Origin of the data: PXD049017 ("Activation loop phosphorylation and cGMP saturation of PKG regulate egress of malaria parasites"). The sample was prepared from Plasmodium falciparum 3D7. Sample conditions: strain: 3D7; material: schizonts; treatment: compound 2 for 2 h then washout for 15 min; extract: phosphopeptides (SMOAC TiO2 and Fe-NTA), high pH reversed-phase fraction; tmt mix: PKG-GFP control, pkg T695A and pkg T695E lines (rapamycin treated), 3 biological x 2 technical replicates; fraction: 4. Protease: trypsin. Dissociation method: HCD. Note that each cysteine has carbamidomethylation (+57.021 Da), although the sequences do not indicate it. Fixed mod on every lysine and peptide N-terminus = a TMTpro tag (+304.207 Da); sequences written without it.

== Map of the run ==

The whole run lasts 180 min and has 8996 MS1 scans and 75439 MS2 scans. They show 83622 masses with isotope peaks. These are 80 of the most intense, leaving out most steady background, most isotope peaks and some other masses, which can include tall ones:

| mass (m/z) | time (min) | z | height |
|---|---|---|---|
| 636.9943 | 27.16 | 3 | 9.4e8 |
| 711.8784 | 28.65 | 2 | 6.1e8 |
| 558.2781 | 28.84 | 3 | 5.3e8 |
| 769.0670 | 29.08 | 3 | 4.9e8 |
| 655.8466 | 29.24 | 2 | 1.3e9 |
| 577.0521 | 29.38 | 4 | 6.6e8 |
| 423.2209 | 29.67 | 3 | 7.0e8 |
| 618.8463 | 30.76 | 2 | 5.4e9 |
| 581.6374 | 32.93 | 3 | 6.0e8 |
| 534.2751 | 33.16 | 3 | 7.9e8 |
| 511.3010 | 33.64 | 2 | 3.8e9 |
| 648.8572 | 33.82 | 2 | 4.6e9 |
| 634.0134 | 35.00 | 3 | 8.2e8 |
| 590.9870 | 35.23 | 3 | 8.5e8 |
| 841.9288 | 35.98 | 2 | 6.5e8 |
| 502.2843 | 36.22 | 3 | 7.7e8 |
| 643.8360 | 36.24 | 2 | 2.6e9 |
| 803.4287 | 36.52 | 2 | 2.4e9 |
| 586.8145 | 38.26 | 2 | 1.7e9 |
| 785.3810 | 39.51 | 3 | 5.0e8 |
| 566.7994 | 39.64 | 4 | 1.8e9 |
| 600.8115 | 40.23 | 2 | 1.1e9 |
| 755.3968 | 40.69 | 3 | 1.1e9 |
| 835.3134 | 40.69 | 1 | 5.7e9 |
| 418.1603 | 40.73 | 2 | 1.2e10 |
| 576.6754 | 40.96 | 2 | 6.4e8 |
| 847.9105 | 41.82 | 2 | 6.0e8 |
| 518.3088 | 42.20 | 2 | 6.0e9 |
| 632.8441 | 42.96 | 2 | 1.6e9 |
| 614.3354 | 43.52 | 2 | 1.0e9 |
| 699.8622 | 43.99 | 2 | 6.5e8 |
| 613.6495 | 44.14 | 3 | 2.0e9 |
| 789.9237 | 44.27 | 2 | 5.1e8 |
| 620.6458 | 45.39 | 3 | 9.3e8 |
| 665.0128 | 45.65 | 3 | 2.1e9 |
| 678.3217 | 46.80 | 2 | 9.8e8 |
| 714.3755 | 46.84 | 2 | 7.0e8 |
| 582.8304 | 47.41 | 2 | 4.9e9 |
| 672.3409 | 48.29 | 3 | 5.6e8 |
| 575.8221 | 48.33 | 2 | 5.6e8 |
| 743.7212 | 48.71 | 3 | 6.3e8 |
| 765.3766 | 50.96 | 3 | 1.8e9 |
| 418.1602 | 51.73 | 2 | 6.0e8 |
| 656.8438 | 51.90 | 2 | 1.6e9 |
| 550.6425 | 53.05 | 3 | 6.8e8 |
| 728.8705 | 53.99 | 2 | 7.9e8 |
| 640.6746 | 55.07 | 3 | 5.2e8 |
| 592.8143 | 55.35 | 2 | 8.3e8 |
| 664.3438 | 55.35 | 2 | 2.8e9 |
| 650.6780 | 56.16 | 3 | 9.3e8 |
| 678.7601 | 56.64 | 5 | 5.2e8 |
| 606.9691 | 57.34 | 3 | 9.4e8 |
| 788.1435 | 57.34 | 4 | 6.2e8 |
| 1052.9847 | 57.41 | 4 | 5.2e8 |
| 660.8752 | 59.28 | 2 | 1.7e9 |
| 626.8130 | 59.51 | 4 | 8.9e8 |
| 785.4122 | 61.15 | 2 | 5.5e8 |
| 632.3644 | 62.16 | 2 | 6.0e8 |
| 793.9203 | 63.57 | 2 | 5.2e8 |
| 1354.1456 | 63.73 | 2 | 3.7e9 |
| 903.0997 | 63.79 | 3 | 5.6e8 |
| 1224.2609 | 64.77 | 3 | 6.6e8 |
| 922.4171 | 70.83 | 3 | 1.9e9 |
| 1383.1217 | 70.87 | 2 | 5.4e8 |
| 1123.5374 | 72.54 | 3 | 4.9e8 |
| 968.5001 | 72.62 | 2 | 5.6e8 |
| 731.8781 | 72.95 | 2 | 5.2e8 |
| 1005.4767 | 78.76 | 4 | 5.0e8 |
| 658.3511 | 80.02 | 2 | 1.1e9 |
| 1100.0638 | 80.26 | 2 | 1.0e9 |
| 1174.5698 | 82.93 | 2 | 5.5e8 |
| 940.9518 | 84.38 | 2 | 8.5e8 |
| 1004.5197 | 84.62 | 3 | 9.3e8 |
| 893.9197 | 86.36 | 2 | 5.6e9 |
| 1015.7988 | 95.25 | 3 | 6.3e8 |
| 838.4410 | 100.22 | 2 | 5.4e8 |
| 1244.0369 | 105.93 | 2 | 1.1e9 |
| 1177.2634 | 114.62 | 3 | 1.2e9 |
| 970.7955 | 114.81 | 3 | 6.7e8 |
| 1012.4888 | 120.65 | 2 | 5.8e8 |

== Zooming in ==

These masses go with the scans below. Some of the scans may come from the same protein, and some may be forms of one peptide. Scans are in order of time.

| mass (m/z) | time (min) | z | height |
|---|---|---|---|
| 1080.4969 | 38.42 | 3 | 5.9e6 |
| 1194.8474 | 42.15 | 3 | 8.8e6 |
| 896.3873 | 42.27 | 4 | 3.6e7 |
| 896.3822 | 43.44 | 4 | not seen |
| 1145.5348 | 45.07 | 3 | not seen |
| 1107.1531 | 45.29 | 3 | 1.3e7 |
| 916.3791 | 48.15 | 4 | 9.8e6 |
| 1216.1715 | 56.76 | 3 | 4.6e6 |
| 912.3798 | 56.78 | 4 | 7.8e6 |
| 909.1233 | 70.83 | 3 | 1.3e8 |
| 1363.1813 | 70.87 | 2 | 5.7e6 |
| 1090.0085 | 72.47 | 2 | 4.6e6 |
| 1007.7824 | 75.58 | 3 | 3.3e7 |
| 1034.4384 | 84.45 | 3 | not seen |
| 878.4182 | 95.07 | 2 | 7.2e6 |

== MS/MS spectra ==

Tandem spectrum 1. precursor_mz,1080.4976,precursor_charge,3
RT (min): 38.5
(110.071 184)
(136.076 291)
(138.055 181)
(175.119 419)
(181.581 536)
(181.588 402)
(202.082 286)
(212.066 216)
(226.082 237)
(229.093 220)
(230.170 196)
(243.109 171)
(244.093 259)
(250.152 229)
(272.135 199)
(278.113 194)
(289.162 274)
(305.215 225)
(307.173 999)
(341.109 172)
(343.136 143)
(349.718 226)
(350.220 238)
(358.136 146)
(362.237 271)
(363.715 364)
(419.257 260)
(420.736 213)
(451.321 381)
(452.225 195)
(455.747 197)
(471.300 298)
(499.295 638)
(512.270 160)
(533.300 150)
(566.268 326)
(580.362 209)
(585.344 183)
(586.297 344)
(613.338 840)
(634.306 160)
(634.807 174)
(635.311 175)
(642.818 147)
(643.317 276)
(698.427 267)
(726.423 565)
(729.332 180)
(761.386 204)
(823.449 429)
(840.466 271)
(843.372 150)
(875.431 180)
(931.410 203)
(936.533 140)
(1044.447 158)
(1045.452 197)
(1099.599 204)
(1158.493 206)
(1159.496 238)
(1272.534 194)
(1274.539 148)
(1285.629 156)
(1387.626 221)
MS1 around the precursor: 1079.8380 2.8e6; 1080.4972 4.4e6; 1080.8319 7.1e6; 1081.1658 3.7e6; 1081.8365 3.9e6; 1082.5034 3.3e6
Interpretation: GHNINSNENVNQNDLNNNSNYNYNR
Match confidence: 99%
Other candidates: -
Ions assigned: 307.173 b_3++ | 613.338 b_3 | 499.295 b_2 | 726.423 b_4 | 175.119 y_1 | 363.715 b_4++ | 566.268 y_4 | 471.300 a_2 | 136.076 imm. Y | 202.082 internal-NS | 289.162 y_2 | 362.237 b_1 | 840.466 b_5 | 698.427 a_4 | 244.093 internal-NE | 1159.496 y_9 13C | 226.082 internal-NE-H2O | 250.152 b_2++ | 305.215 intact tag | 229.093 internal-NN | 420.736 b_5++ | 1158.493 y_9 | 272.135 y_2-NH3 | 1045.452 y_8 13C | 452.225 y_3 | 278.113 internal-NY | 1272.534 y_10 | 110.071 imm. H | 585.344 a_3 | 729.332 y_5 | 635.311 b_9-NH3++ 13C2 | 634.807 b_9-NH3++ 13C | 243.109 internal-NQ | 512.270 b_7-H2O++ | 634.306 b_9-NH3++ | 1044.447 y_8 | 843.372 y_6 | 642.818 b_9++ | 358.136 internal-NEN | 343.136 internal-NNN

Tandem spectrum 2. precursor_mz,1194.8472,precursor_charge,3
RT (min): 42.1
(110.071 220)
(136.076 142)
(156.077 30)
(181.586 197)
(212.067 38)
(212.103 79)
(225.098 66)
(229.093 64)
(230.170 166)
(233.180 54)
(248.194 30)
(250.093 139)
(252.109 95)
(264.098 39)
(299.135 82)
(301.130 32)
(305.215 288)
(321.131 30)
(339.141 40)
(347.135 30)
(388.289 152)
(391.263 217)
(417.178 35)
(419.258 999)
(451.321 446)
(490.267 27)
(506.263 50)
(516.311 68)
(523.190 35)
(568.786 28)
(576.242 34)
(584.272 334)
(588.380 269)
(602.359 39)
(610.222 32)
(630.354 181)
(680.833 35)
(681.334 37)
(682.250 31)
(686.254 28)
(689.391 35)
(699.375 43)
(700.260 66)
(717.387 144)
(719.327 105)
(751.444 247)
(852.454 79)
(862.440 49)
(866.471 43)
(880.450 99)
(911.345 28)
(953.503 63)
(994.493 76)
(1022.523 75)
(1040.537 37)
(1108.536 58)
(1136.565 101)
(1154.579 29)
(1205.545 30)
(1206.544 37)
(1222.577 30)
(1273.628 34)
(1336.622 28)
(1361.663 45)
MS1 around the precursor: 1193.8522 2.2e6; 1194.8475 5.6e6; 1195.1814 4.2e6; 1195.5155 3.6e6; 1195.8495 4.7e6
Interpretation: NPNSYNNNNNM[+15.9949]NSYYSHNS[+79.9663]SDYHK
Match confidence: 65%
Other candidates: NPNSYNNNNNM[+15.9949]NSYYS[+79.9663]HNSSDYHK 25%
Ions assigned under the best match: 419.258 b_1 | 451.321 y_1 | 305.215 intact tag | 588.380 y_2 | 751.444 y_3 | 110.071 imm. H | 391.263 a_1 | 630.354 b_3 | 717.387 b_4 | 136.076 imm. Y | 1136.565 y_7-H3PO4 | 880.450 b_5 | 252.109 internal-HN | 299.135 internal-PNS | 212.103 internal-PN | 852.454 a_5 | 994.493 b_6 | 1022.523 y_6-H3PO4 | 516.311 b_2 | 225.098 internal-SH | 229.093 internal-NN | 953.503 y_5 | 1108.536 b_7 | 862.440 b_5-H2O | 866.471 y_4 | 699.375 b_4-H2O | 339.141 internal-SHN | 602.359 a_3 | 1206.544 b_8-NH3 13C | 681.334 y_9-H3PO4++ 13C | 680.833 y_9-H3PO4++ | 689.391 a_4 | 576.242 internal-PNSYN | 1273.628 y_8-H3PO4 | 301.130 internal-YH | 1205.545 b_8-NH3 | 321.131 internal-SHN-H2O | 1222.577 b_8 | 1336.622 b_9 | 568.786 y_7-H3PO4++

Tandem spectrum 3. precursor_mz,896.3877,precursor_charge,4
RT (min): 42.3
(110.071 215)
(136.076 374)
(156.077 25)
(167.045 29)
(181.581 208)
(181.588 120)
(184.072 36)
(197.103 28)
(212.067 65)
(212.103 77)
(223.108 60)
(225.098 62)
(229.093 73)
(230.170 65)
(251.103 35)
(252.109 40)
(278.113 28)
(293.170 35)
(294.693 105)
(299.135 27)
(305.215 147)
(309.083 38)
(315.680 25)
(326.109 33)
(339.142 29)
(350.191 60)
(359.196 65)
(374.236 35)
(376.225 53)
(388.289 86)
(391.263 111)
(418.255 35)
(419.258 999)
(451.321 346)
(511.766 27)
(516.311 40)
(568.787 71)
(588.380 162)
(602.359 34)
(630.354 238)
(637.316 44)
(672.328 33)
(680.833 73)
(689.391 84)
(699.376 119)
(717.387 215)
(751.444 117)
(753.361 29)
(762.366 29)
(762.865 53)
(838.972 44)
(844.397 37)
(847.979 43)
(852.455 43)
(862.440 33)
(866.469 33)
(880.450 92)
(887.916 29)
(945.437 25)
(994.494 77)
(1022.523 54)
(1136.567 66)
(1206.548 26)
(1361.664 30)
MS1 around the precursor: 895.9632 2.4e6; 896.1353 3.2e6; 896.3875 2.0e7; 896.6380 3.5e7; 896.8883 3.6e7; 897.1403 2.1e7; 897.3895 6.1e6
Interpretation: NPNSYNNNNNM[+15.9949]NSYYSHNS[+79.9663]SDYHK
Match confidence: 55%
Other candidates: NPNSYNNNNNM[+15.9949]NSYYSHNSS[+79.9663]DYHK 40%
Ions assigned under the best match: 419.258 b_1 | 136.076 imm. Y | 451.321 y_1 | 630.354 b_3 | 717.387 b_4 | 110.071 imm. H | 588.380 y_2 | 305.215 intact tag | 699.376 b_4-H2O | 751.444 y_3 | 391.263 a_1 | 294.693 y_2++ | 880.450 b_5 | 689.391 a_4 | 994.494 b_6 | 212.103 internal-PN | 680.833 y_9-H3PO4++ | 229.093 internal-NN | 568.787 y_7-H3PO4++ | 1136.567 y_7-H3PO4 | 225.098 internal-SH | 223.108 internal-SY-CO | 1022.523 y_6-H3PO4 | 376.225 y_3++ | 637.316 y_8-H3PO4++ | 852.455 a_5 | 516.311 b_2 | 252.109 internal-HN | 251.103 internal-SY | 602.359 a_3 | 862.440 b_5-H2O | 866.469 y_4 | 762.366 y_10-H3PO4++ | 339.142 internal-SHN | 197.103 internal-SH-CO | 278.113 internal-YN | 511.766 y_6-H3PO4++ | 299.135 internal-PNS

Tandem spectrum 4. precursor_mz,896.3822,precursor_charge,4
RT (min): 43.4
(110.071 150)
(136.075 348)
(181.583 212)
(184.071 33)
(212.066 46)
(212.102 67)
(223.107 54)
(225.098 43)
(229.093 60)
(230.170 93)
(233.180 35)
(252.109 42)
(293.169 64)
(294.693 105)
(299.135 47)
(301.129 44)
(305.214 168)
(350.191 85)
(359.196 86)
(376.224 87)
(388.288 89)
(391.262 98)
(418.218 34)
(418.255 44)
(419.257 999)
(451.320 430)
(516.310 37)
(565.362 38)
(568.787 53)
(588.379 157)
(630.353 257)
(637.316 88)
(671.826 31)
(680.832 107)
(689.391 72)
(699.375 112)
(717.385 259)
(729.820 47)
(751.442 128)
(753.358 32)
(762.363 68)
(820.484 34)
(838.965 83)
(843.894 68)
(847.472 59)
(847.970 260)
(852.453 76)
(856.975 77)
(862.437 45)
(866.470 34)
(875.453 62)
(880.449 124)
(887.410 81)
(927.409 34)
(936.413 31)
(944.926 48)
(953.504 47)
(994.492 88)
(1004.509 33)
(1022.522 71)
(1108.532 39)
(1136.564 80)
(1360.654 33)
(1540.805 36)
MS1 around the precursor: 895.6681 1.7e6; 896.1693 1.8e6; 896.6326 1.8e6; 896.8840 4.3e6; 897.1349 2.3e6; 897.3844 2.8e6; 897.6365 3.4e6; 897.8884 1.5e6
Interpretation: NPNSYNNNNNM[+15.9949]NSYYSHNS[+79.9663]SDYHK
Match confidence: 85%
Other candidates: -
Ions assigned: 419.257 b_1 | 451.320 y_1 | 136.075 imm. Y | 717.385 b_4 | 630.353 b_3 | 305.214 intact tag | 588.379 y_2 | 110.071 imm. H | 751.442 y_3 | 880.449 b_5 | 699.375 b_4-H2O | 680.832 y_9-H3PO4++ | 294.693 y_2++ | 391.262 a_1 | 637.316 y_8-H3PO4++ | 994.492 b_6 | 376.224 y_3++ | 887.410 y_12-H3PO4++ | 1136.564 y_7-H3PO4 | 852.453 a_5 | 689.391 a_4 | 1022.522 y_6-H3PO4 | 843.894 y_11-H3PO4++ | 762.363 y_10-H3PO4++ | 212.102 internal-PN | 229.093 internal-NN | 568.787 y_7-H3PO4++ | 729.820 y_9++ | 953.504 y_5 | 299.135 internal-PNS | 862.437 b_5-H2O | 301.129 internal-YH | 225.098 internal-SH | 252.109 internal-HN | 1108.532 b_7 | 516.310 b_2 | 866.470 y_4 | 1360.654 y_9-H3PO4

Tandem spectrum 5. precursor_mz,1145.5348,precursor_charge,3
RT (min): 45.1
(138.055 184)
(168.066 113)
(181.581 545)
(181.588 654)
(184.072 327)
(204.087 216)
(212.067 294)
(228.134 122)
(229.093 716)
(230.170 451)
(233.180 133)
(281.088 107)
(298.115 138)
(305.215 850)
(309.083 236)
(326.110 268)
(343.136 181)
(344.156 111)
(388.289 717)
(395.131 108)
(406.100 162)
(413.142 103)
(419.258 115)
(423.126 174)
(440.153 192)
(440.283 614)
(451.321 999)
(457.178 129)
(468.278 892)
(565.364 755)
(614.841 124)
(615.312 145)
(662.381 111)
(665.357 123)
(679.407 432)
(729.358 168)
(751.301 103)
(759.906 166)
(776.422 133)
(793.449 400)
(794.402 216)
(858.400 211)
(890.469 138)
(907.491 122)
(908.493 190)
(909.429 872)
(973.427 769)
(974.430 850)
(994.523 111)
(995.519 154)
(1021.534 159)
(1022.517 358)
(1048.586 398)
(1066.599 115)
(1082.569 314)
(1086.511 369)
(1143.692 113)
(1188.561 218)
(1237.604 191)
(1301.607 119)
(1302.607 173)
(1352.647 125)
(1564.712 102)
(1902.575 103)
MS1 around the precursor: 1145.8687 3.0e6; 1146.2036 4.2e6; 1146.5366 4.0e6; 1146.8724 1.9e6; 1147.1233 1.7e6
Interpretation: YM[+15.9949]NEDITNNNNNINNNSNNNNNNK
Match confidence: 99%
Other candidates: -
Ions assigned: 451.321 y_1 | 468.278 b_1 | 909.429 b_5-CH4SO | 305.215 intact tag | 974.430 b_5 13C | 973.427 b_5 | 565.364 y_2 | 440.283 a_1 | 679.407 y_3 | 793.449 y_4 | 1086.511 b_6 | 1022.517 b_6-CH4SO | 794.402 b_4-CH4SO | 858.400 b_4 | 1237.604 b_8-CH4SO | 343.136 internal-NNN | 1302.607 b_8 13C | 729.358 b_3 | 1021.534 y_6 | 615.312 b_2 | 890.469 y_5-NH3 | 776.422 y_4-NH3 | 457.178 internal-NNNN | 665.357 b_3-CH4SO | 907.491 y_5 | 1301.607 b_8 | 662.381 y_3-NH3

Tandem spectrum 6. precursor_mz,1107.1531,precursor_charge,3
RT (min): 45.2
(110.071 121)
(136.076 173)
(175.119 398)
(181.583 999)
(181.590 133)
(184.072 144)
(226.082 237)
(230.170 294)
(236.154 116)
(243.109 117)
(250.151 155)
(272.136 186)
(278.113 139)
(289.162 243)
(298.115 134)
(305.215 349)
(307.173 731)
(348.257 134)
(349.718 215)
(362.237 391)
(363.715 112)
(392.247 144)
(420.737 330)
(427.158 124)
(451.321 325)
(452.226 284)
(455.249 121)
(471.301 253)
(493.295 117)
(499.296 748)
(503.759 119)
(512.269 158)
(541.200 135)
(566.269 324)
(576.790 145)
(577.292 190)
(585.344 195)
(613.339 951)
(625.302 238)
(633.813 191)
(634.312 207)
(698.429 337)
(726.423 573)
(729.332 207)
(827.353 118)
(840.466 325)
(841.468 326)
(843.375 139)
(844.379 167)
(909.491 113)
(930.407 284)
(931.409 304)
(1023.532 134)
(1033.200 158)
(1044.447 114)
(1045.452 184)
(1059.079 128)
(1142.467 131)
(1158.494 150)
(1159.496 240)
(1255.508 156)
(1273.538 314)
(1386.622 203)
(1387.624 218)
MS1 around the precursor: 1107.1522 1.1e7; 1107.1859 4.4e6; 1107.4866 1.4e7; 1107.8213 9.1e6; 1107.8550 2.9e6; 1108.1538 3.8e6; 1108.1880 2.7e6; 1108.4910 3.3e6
Compared with scan 1, the neutral mass is about 79.97 Da heavier. Shared peaks include that scan's y_1, y_2, y_3, y_4, y_5, y_6, y_8 and y_9.
Interpretation: GHNINS[+79.9663]NENVNQNDLNNNSNYNYNR
Match confidence: 99%
Other candidates: -
Ions assigned: 613.339 b_3 | 499.296 b_2 | 307.173 b_3++ | 726.423 b_4 | 175.119 y_1 | 362.237 b_1 | 305.215 intact tag | 698.429 a_4 | 420.737 b_5++ | 841.468 b_5 13C | 840.466 b_5 | 566.269 y_4 | 931.409 y_7 13C | 930.407 y_7 | 452.226 y_3 | 471.301 a_2 | 289.162 y_2 | 634.312 b_9-H3PO4++ 13C | 729.332 y_5 | 585.344 a_3 | 633.813 b_9-H3PO4++ | 577.292 b_8-H3PO4++ 13C | 272.136 y_2-NH3 | 136.076 imm. Y | 844.379 b_12-H2O++ | 512.269 b_7-H3PO4++ | 1255.508 y_10-NH3 | 250.151 b_2++ | 1158.494 y_9 | 576.790 b_8-H3PO4++ | 843.375 y_6 | 278.113 internal-NY | 1023.532 b_7-H3PO4 | 455.249 b_6-H3PO4++ | 110.071 imm. H | 243.109 internal-NQ | 1044.447 y_8 | 909.491 b_6-H3PO4 | 363.715 b_4++

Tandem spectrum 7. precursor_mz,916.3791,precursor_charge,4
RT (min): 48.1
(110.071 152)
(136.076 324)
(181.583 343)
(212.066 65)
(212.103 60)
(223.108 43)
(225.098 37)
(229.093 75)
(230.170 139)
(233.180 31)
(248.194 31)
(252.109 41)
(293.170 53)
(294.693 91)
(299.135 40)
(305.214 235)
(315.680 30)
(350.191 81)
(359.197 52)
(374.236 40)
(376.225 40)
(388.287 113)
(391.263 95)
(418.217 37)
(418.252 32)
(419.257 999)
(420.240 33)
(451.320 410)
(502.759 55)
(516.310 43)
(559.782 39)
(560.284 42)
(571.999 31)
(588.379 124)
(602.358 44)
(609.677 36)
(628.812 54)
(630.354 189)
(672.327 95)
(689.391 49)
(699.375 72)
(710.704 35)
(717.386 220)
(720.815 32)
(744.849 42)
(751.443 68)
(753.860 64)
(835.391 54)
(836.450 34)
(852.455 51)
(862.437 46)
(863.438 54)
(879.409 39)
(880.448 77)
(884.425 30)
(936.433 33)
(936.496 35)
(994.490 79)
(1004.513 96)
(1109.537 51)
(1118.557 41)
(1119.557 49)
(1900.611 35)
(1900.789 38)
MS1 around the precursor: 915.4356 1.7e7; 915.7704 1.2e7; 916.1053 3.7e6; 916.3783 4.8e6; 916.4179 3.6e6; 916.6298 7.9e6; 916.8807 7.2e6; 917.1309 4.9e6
Interpretation: NPNSYNNNNNM[+15.9949]NSYYS[+79.9663]HNS[+79.9663]SDYHK
Match confidence: 30%
Other candidates: NPNSYNNNNNM[+15.9949]NSYYS[+79.9663]HNSS[+79.9663]DYHK 20%; NPNSYNNNNNM[+15.9949]NSYYSHNS[+79.9663]S[+79.9663]DYHK 20%
Ions assigned under the best match: 419.257 b_1 | 451.320 y_1 | 136.076 imm. Y | 305.214 intact tag | 717.386 b_4 | 630.354 b_3 | 110.071 imm. H | 588.379 y_2 | 391.263 a_1 | 294.693 y_2++ | 994.490 b_6 | 880.448 b_5 | 229.093 internal-NN | 699.375 b_4-H2O | 751.443 y_3 | 212.103 internal-PN | 852.455 a_5 | 689.391 a_4 | 862.437 b_5-H2O | 602.358 a_3 | 516.310 b_2 | 252.109 internal-HN | 299.135 internal-PNS | 376.225 y_3++ | 720.815 y_9-H3PO4++

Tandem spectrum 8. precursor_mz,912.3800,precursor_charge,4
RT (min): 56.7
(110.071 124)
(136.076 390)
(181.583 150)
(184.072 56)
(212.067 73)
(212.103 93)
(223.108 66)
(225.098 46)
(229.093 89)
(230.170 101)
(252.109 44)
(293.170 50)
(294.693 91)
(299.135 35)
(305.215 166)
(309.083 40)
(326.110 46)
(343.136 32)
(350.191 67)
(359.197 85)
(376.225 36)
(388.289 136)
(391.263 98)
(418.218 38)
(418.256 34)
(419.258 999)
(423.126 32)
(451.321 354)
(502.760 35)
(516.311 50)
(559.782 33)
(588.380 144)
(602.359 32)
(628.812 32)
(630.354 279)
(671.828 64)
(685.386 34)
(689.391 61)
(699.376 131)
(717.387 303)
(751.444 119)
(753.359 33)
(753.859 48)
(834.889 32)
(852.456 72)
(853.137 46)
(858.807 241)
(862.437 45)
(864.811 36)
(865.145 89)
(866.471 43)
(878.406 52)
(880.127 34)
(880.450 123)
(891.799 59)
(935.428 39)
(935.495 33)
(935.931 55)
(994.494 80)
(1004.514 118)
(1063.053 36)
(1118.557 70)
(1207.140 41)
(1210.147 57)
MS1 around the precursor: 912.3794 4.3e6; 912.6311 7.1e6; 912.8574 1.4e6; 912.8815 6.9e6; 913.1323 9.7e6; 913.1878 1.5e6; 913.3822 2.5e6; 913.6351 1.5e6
Interpretation: NPNSYNNNNNMNSYYS[+79.9663]HNSS[+79.9663]DYHK
Match confidence: 15%
Other candidates: NPNSYNNNNNMNSYYSHNS[+79.9663]S[+79.9663]DYHK 15%; NPNSYNNNNNMNS[+79.9663]YYSHNSS[+79.9663]DYHK 10%; NPNSYNNNNNMNSYY[+79.9663]SHNSS[+79.9663]DYHK 10%
Ions assigned under the best match: 419.258 b_1 | 136.076 imm. Y | 451.321 y_1 | 717.387 b_4 | 630.354 b_3 | 305.215 intact tag | 588.380 y_2 | 699.376 b_4-H2O | 110.071 imm. H | 880.450 b_5 | 751.444 y_3 | 391.263 a_1 | 212.103 internal-PN | 294.693 y_2++ | 229.093 internal-NN | 994.494 b_6 | 852.456 a_5 | 689.391 a_4 | 516.311 b_2 | 862.437 b_5-H2O | 252.109 internal-HN | 866.471 y_4 | 376.225 y_3++ | 299.135 internal-PNS | 935.495 y_5-H3PO4 | 343.136 internal-NNN | 602.359 a_3

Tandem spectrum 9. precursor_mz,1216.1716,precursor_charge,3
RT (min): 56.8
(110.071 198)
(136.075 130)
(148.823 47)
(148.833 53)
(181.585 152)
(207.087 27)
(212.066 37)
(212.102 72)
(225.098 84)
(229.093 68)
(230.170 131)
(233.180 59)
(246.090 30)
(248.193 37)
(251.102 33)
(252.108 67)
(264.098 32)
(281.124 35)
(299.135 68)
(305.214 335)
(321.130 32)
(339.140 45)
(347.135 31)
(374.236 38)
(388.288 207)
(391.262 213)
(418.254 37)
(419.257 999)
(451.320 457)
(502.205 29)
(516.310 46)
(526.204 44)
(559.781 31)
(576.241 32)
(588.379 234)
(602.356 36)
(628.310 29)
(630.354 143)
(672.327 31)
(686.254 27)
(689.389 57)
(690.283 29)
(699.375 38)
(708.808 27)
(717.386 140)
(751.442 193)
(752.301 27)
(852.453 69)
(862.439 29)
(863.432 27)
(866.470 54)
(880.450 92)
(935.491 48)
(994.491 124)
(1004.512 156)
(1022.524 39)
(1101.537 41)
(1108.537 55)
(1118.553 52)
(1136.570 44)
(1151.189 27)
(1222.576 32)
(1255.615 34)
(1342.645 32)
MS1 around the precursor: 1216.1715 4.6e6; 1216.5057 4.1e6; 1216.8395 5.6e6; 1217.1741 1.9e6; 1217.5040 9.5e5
Interpretation: NPNSYNNNNNMNSYYS[+79.9663]HNSS[+79.9663]DYHK
Match confidence: 30%
Other candidates: NPNSYNNNNNMNS[+79.9663]YYSHNSS[+79.9663]DYHK 25%; NPNSYNNNNNMNSYY[+79.9663]SHNSS[+79.9663]DYHK 15%; NPNSYNNNNNMNSY[+79.9663]YSHNSS[+79.9663]DYHK 15%
Ions assigned under the best match: 419.257 b_1 | 451.320 y_1 | 305.214 intact tag | 588.379 y_2 | 391.262 a_1 | 110.071 imm. H | 751.442 y_3 | 630.354 b_3 | 717.386 b_4 | 136.075 imm. Y | 994.491 b_6 | 880.450 b_5 | 212.102 internal-PN | 852.453 a_5 | 229.093 internal-NN | 299.135 internal-PNS | 252.108 internal-HN | 689.389 a_4 | 1108.537 b_7 | 866.470 y_4 | 935.491 y_5-H3PO4 | 516.310 b_2 | 339.140 internal-HNS | 1136.570 y_7-H3PO4 | 1022.524 y_6-H3PO4 | 699.375 b_4-H2O | 602.356 a_3 | 281.124 internal-PNS-H2O | 251.102 internal-SY | 1222.576 b_8 | 576.241 internal-PNSYN | 321.130 internal-HNS-H2O | 246.090 internal-NM | 862.439 b_5-H2O | 690.283 internal-PNSYNN

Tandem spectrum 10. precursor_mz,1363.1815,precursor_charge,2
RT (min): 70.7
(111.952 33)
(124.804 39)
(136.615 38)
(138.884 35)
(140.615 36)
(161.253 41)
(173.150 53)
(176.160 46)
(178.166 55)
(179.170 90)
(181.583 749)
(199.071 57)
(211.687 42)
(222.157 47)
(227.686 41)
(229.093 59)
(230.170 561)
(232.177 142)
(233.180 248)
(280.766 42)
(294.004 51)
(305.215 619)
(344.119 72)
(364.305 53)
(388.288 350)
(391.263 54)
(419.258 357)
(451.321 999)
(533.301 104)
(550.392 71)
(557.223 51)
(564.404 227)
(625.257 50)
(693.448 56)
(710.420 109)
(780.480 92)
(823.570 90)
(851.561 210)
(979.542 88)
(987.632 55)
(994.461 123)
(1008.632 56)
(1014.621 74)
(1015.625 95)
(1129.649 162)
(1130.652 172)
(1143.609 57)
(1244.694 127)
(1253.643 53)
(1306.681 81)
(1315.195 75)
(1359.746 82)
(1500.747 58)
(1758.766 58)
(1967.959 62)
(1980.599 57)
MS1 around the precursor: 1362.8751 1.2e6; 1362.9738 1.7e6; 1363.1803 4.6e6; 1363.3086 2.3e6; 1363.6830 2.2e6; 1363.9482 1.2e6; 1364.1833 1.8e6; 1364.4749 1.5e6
Interpretation: NKYDNNEYS[+79.9663]ESEIK
Match confidence: 50%
Other candidates: NKYDNNEY[+79.9663]SESEIK 45%
Ions assigned under the best match: 451.321 y_1 | 305.215 intact tag | 419.258 b_1 | 564.404 y_2 | 851.561 b_2 | 1130.652 b_4 13C | 1129.649 b_4 | 780.480 y_4 | 823.570 a_2 | 1014.621 b_3 | 344.119 internal-DNN | 693.448 y_3 | 391.263 a_1

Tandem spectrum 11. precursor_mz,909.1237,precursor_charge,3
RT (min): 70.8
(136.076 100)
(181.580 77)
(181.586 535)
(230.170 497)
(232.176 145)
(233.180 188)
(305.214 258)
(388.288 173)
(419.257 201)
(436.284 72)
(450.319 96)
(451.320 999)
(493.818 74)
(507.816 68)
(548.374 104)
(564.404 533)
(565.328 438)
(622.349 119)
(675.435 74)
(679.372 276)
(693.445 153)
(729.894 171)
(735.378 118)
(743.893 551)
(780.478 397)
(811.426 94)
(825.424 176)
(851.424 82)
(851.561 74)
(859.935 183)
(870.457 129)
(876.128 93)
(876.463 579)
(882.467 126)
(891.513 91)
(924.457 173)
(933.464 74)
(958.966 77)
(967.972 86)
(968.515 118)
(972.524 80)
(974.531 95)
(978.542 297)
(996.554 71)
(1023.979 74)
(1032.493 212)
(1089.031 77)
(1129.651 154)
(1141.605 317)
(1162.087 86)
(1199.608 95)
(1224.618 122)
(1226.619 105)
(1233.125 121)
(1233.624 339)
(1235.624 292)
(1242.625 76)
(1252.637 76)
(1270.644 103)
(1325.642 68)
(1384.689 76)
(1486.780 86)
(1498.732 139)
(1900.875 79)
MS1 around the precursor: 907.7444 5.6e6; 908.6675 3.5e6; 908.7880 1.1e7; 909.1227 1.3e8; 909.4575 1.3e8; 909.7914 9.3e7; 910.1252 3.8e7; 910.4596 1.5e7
Interpretation: NKYDNNEYS[+79.9663]ESEIK
Match confidence: 99%
Other candidates: -
Ions assigned: 451.320 y_1 | 876.463 precursor-H3PO4+++ | 743.893 b_7++ | 564.404 y_2 | 565.328 b_4++ | 780.478 y_4 | 1141.605 y_7-H3PO4 | 978.542 y_6-H3PO4 | 679.372 b_6++ | 305.214 intact tag | 1032.493 b_12-H3PO4++ | 419.257 b_1 | 859.935 b_9-H3PO4++ | 825.424 b_8++ | 924.457 b_10-H3PO4++ | 1129.651 b_4 | 693.445 y_3 | 1498.732 y_10-H3PO4 | 622.349 b_5++ | 735.378 b_7-NH3++ | 1270.644 y_8-H3PO4 | 136.076 imm. Y | 891.513 y_5-H2O | 967.972 b_11-H3PO4++ | 1486.780 b_7 | 1089.031 b_13-H3PO4++ | 1384.689 y_9-H3PO4 | 675.435 y_3-H2O | 851.561 b_2 | 507.816 b_3++

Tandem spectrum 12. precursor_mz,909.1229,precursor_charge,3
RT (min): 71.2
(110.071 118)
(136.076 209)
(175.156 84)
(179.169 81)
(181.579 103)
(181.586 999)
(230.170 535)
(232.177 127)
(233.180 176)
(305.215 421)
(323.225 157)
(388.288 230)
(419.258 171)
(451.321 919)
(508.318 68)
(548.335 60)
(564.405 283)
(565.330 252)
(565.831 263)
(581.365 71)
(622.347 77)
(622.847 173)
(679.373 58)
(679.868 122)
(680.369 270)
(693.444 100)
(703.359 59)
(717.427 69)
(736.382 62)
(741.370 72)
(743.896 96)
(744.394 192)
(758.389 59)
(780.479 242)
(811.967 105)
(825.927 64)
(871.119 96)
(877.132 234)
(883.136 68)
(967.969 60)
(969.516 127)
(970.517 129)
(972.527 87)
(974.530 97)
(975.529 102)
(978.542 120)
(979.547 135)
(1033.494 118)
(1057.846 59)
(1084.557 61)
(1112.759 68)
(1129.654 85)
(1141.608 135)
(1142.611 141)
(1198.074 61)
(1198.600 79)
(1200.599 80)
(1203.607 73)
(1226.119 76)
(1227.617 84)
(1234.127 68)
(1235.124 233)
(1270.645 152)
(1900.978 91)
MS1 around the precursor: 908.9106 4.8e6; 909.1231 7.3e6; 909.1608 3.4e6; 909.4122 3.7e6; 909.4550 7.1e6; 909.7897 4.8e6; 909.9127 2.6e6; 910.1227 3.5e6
Same precursor as scan 11 and at about the same time. Shared peaks include scan 11's b_4++, b_5++, b_6++, b_7++, y_1, y_2, y_3 and y_4.
Interpretation: NKYDNNEYS[+79.9663]ESEIK
Match confidence: 95%
Other candidates: NKYDNNEYSES[+79.9663]EIK 5%
Ions assigned under the best match: 451.321 y_1 | 305.215 intact tag | 564.405 y_2 | 565.831 b_4++ 13C | 565.330 b_4++ | 780.479 y_4 | 136.076 imm. Y | 419.258 b_1 | 1270.645 y_8-H3PO4 | 1142.611 y_7-H3PO4 13C | 1141.608 y_7-H3PO4 | 979.547 y_6-H3PO4 13C | 978.542 y_6-H3PO4 | 693.444 y_3 | 743.896 b_7++ | 1129.654 b_4 | 622.347 b_5++ | 967.969 b_11-H3PO4++ | 679.373 b_6++

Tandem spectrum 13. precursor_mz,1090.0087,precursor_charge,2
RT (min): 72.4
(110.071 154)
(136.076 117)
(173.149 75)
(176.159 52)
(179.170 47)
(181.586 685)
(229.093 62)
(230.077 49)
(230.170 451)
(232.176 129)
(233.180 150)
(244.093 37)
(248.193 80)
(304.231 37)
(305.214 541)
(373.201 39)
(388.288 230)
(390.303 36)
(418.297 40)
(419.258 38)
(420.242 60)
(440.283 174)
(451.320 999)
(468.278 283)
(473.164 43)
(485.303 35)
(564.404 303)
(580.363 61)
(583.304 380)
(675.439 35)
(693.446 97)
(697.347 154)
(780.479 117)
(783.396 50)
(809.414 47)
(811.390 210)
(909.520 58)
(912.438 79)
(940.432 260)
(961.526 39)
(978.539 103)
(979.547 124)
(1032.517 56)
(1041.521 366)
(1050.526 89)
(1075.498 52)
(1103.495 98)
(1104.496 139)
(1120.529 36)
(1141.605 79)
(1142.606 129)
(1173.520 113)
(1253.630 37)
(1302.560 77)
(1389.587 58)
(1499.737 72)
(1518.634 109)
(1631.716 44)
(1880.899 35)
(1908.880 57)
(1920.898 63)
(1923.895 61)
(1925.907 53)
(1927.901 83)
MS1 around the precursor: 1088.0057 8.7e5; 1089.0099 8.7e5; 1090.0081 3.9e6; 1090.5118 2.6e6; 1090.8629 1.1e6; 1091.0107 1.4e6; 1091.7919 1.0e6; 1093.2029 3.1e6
Relative to scan 12, the neutral mass is about 546.34 Da lighter. Recurring here: that scan's y_1, y_2, y_3 and y_4. Moved by the same mass: that scan's b_4 to 583.304 (b_2 here).
Interpretation: YDNNEYS[+79.9663]ESEIK
Match confidence: 99%
Other candidates: -
Ions assigned: 451.320 y_1 | 305.214 intact tag | 583.304 b_2 | 564.404 y_2 | 468.278 b_1 | 940.432 b_5 | 811.390 b_4 | 440.283 a_1 | 697.347 b_3 | 979.547 y_6-H3PO4 13C | 780.479 y_4 | 136.076 imm. Y | 978.539 y_6-H3PO4 | 1103.495 b_6 | 693.446 y_3 | 912.438 a_5 | 1141.605 y_7-H3PO4 | 229.093 internal-NN | 909.520 y_5 | 1075.498 a_6 | 783.396 a_4 | 230.077 internal-DN | 473.164 internal-DNNE | 244.093 internal-NE | 675.439 y_3-H2O

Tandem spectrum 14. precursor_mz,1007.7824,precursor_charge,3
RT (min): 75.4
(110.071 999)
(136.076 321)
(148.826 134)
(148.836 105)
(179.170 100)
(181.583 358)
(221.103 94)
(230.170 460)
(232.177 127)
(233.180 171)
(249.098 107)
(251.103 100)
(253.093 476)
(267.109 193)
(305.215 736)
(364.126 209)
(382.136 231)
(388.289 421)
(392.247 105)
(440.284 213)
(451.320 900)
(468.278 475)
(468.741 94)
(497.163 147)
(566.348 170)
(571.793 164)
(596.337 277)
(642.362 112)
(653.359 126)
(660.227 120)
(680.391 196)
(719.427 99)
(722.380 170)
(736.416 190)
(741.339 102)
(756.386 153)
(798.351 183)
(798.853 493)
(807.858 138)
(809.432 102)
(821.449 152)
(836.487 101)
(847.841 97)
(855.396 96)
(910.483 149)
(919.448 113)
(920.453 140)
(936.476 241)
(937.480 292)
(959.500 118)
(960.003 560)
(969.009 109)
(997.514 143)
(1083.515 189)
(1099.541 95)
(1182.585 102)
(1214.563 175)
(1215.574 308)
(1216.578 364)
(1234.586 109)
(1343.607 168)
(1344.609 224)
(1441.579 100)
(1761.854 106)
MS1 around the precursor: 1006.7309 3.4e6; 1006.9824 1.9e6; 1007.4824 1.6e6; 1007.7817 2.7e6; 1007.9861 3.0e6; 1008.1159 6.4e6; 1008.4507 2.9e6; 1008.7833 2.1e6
Interpretation: YQGS[+79.9663]VDYDEHDISMSTENDK
Match confidence: 99%
Other candidates: -
Ions assigned: 110.071 imm. H | 451.320 y_1 | 305.215 intact tag | 253.093 internal-HD | 468.278 b_1 | 136.076 imm. Y | 596.337 b_2 | 936.476 b_6-H3PO4 | 382.136 internal-DEH | 1344.609 b_9-H3PO4 13C | 440.284 a_1 | 364.126 internal-DEH-H2O | 680.391 y_3 | 267.109 internal-EH | 798.351 b_11-H3PO4++ | 1214.563 b_8-H3PO4 | 566.348 y_2 | 722.380 b_4-H3PO4 | 1343.607 b_9-H3PO4 | 821.449 b_5-H3PO4 | 910.483 y_5 | 497.163 internal-DEHD | 997.514 y_6 | 653.359 b_3 | 249.098 internal-EH-H2O | 809.432 y_4 | 1441.579 b_9 | 855.396 y_12++ | 1099.541 b_7-H3PO4

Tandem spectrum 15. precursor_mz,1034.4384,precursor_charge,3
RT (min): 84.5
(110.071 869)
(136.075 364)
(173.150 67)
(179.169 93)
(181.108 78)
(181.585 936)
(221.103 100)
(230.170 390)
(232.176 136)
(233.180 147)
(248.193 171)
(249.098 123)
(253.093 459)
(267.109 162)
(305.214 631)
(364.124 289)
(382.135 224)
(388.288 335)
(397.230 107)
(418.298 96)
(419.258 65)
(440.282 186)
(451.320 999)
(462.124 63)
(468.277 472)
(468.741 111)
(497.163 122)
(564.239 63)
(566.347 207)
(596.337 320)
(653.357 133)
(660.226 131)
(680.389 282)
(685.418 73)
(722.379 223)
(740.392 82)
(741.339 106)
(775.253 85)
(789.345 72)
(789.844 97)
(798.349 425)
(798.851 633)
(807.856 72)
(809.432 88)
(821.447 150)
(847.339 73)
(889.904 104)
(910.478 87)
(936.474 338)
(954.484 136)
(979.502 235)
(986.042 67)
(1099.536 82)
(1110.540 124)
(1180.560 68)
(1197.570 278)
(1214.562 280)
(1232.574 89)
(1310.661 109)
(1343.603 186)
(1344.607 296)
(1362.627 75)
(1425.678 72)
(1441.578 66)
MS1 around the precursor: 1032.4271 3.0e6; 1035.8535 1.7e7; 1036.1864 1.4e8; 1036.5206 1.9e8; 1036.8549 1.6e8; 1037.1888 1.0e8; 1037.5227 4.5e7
Relative to scan 14, this peptide measures about 79.97 Da heavier. Shared peaks include that scan's b_2, b_3, b_9, y_1, y_2, y_3, y_4 and y_5.
Interpretation: YQGS[+79.9663]VDYDEHDISMS[+79.9663]TENDK
Match confidence: 95%
Other candidates: -
Ions assigned: 451.320 y_1 | 110.071 imm. H | 798.851 b_11-H3PO4++ 13C | 305.214 intact tag | 468.277 b_1 | 253.093 internal-HD | 798.349 b_11-H3PO4++ | 136.075 imm. Y | 936.474 b_6-H3PO4 | 596.337 b_2 | 1344.607 b_9-H3PO4 13C | 364.124 internal-DEH-H2O | 680.389 y_3 | 1214.562 b_8-H3PO4 | 1197.570 y_8-H3PO4 | 979.502 y_6-H3PO4 | 382.135 internal-DEH | 722.379 b_4-H3PO4 | 566.347 y_2 | 440.282 a_1 | 1343.603 b_9-H3PO4 | 267.109 internal-EH | 821.447 b_5-H3PO4 | 653.357 b_3 | 1110.540 y_7-H3PO4 | 249.098 internal-EH-H2O | 497.163 internal-DEHD | 1310.661 y_9-H3PO4 | 809.432 y_4 | 910.478 y_5 | 1099.536 b_7-H3PO4 | 847.339 b_11++ | 1425.678 y_10-H3PO4 | 1441.578 b_9

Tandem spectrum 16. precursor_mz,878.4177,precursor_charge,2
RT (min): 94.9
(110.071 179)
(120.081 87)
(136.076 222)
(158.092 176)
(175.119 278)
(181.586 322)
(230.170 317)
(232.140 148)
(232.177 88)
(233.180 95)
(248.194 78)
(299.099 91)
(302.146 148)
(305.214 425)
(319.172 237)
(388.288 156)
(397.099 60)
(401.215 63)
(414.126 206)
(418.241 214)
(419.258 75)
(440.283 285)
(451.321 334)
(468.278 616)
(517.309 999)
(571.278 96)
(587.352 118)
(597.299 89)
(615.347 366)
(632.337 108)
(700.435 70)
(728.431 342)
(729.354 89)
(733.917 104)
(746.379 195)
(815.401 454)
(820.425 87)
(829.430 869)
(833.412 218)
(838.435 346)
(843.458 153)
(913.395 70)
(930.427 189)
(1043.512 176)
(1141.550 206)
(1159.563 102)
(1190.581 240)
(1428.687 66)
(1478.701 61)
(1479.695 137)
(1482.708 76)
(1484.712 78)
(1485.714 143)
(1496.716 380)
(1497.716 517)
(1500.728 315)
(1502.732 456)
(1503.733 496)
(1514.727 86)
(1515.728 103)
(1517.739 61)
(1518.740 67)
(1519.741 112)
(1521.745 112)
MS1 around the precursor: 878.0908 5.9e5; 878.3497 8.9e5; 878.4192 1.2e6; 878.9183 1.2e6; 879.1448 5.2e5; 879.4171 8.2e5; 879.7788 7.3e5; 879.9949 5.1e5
Interpretation: YFIDS[+79.9663]NDVVSGR
Match confidence: 99%
Other candidates: -
Ions assigned: 517.309 y_5 | 829.430 precursor-H3PO4++ | 468.278 b_1 | 815.401 y_8-H3PO4 | 305.214 intact tag | 615.347 b_2 | 728.431 b_3 | 440.283 a_1 | 175.119 y_1 | 1190.581 y_11-H3PO4 | 319.172 y_3 | 136.076 imm. Y | 418.241 y_4 | 1141.550 b_7-H3PO4 | 746.379 y_7 | 930.427 y_9-H3PO4 | 158.092 y_1-NH3 | 1043.512 y_10-H3PO4 | 843.458 b_4 | 232.140 y_2 | 302.146 y_3-NH3 | 587.352 a_2 | 632.337 y_6 | 729.354 y_7-NH3 | 120.081 imm. F | 700.435 a_3 | 401.215 y_4-NH3

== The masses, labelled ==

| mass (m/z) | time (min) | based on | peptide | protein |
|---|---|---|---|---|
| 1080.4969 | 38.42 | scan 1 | GHNINSNENVNQNDLNNNSNYNYNR | PFC0245c |
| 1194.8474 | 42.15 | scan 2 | NPNSYNNNNNM[+15.9949]NSYYSHNS[+79.9663]SDYHK (site uncertain) | PFC0245c |
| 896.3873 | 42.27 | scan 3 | NPNSYNNNNNM[+15.9949]NSYYSHNS[+79.9663]SDYHK (site uncertain) | PFC0245c |
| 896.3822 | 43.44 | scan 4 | NPNSYNNNNNM[+15.9949]NSYYSHNS[+79.9663]SDYHK | PFC0245c |
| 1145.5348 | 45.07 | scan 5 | YM[+15.9949]NEDITNNNNNINNNSNNNNNNK | PFC0245c |
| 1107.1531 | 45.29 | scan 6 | GHNINS[+79.9663]NENVNQNDLNNNSNYNYNR | PFC0245c |
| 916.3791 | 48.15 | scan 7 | NPNSYNNNNNM[+15.9949]NSYYS[+79.9663]HNS[+79.9663]SDYHK (only a guess) | PFC0245c, if the peptide is right |
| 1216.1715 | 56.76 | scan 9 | NPNSYNNNNNMNSYYS[+79.9663]HNSS[+79.9663]DYHK (site uncertain) | PFC0245c |
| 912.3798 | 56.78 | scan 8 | NPNSYNNNNNMNSYYS[+79.9663]HNSS[+79.9663]DYHK (only a guess) | PFC0245c, if the peptide is right |
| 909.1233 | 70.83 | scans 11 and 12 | NKYDNNEYS[+79.9663]ESEIK | PFC0245c |
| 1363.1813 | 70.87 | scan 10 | NKYDNNEYS[+79.9663]ESEIK (site uncertain) | PFC0245c |
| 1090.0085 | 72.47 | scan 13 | YDNNEYS[+79.9663]ESEIK | PFC0245c |
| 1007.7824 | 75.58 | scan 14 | YQGS[+79.9663]VDYDEHDISMSTENDK | PFC0245c |
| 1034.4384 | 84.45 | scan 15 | YQGS[+79.9663]VDYDEHDISMS[+79.9663]TENDK | PFC0245c |
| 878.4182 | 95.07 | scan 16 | YFIDS[+79.9663]NDVVSGR | PFC0245c |

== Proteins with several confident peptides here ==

- Scans 1, 2, 3, 4, 5, 6, 9, 10, 11, 12, 13, 14, 15 and 16: 7 peptides of Protein DOP1 homolog PFC0245c (PFC0245c, O97239). These scans cover residues 492-511, 883-894, 982-995, 1355-1378, 2190-2214 and 2268-2291 of its 3933 residues. Scans 7 and 8 may belong here too.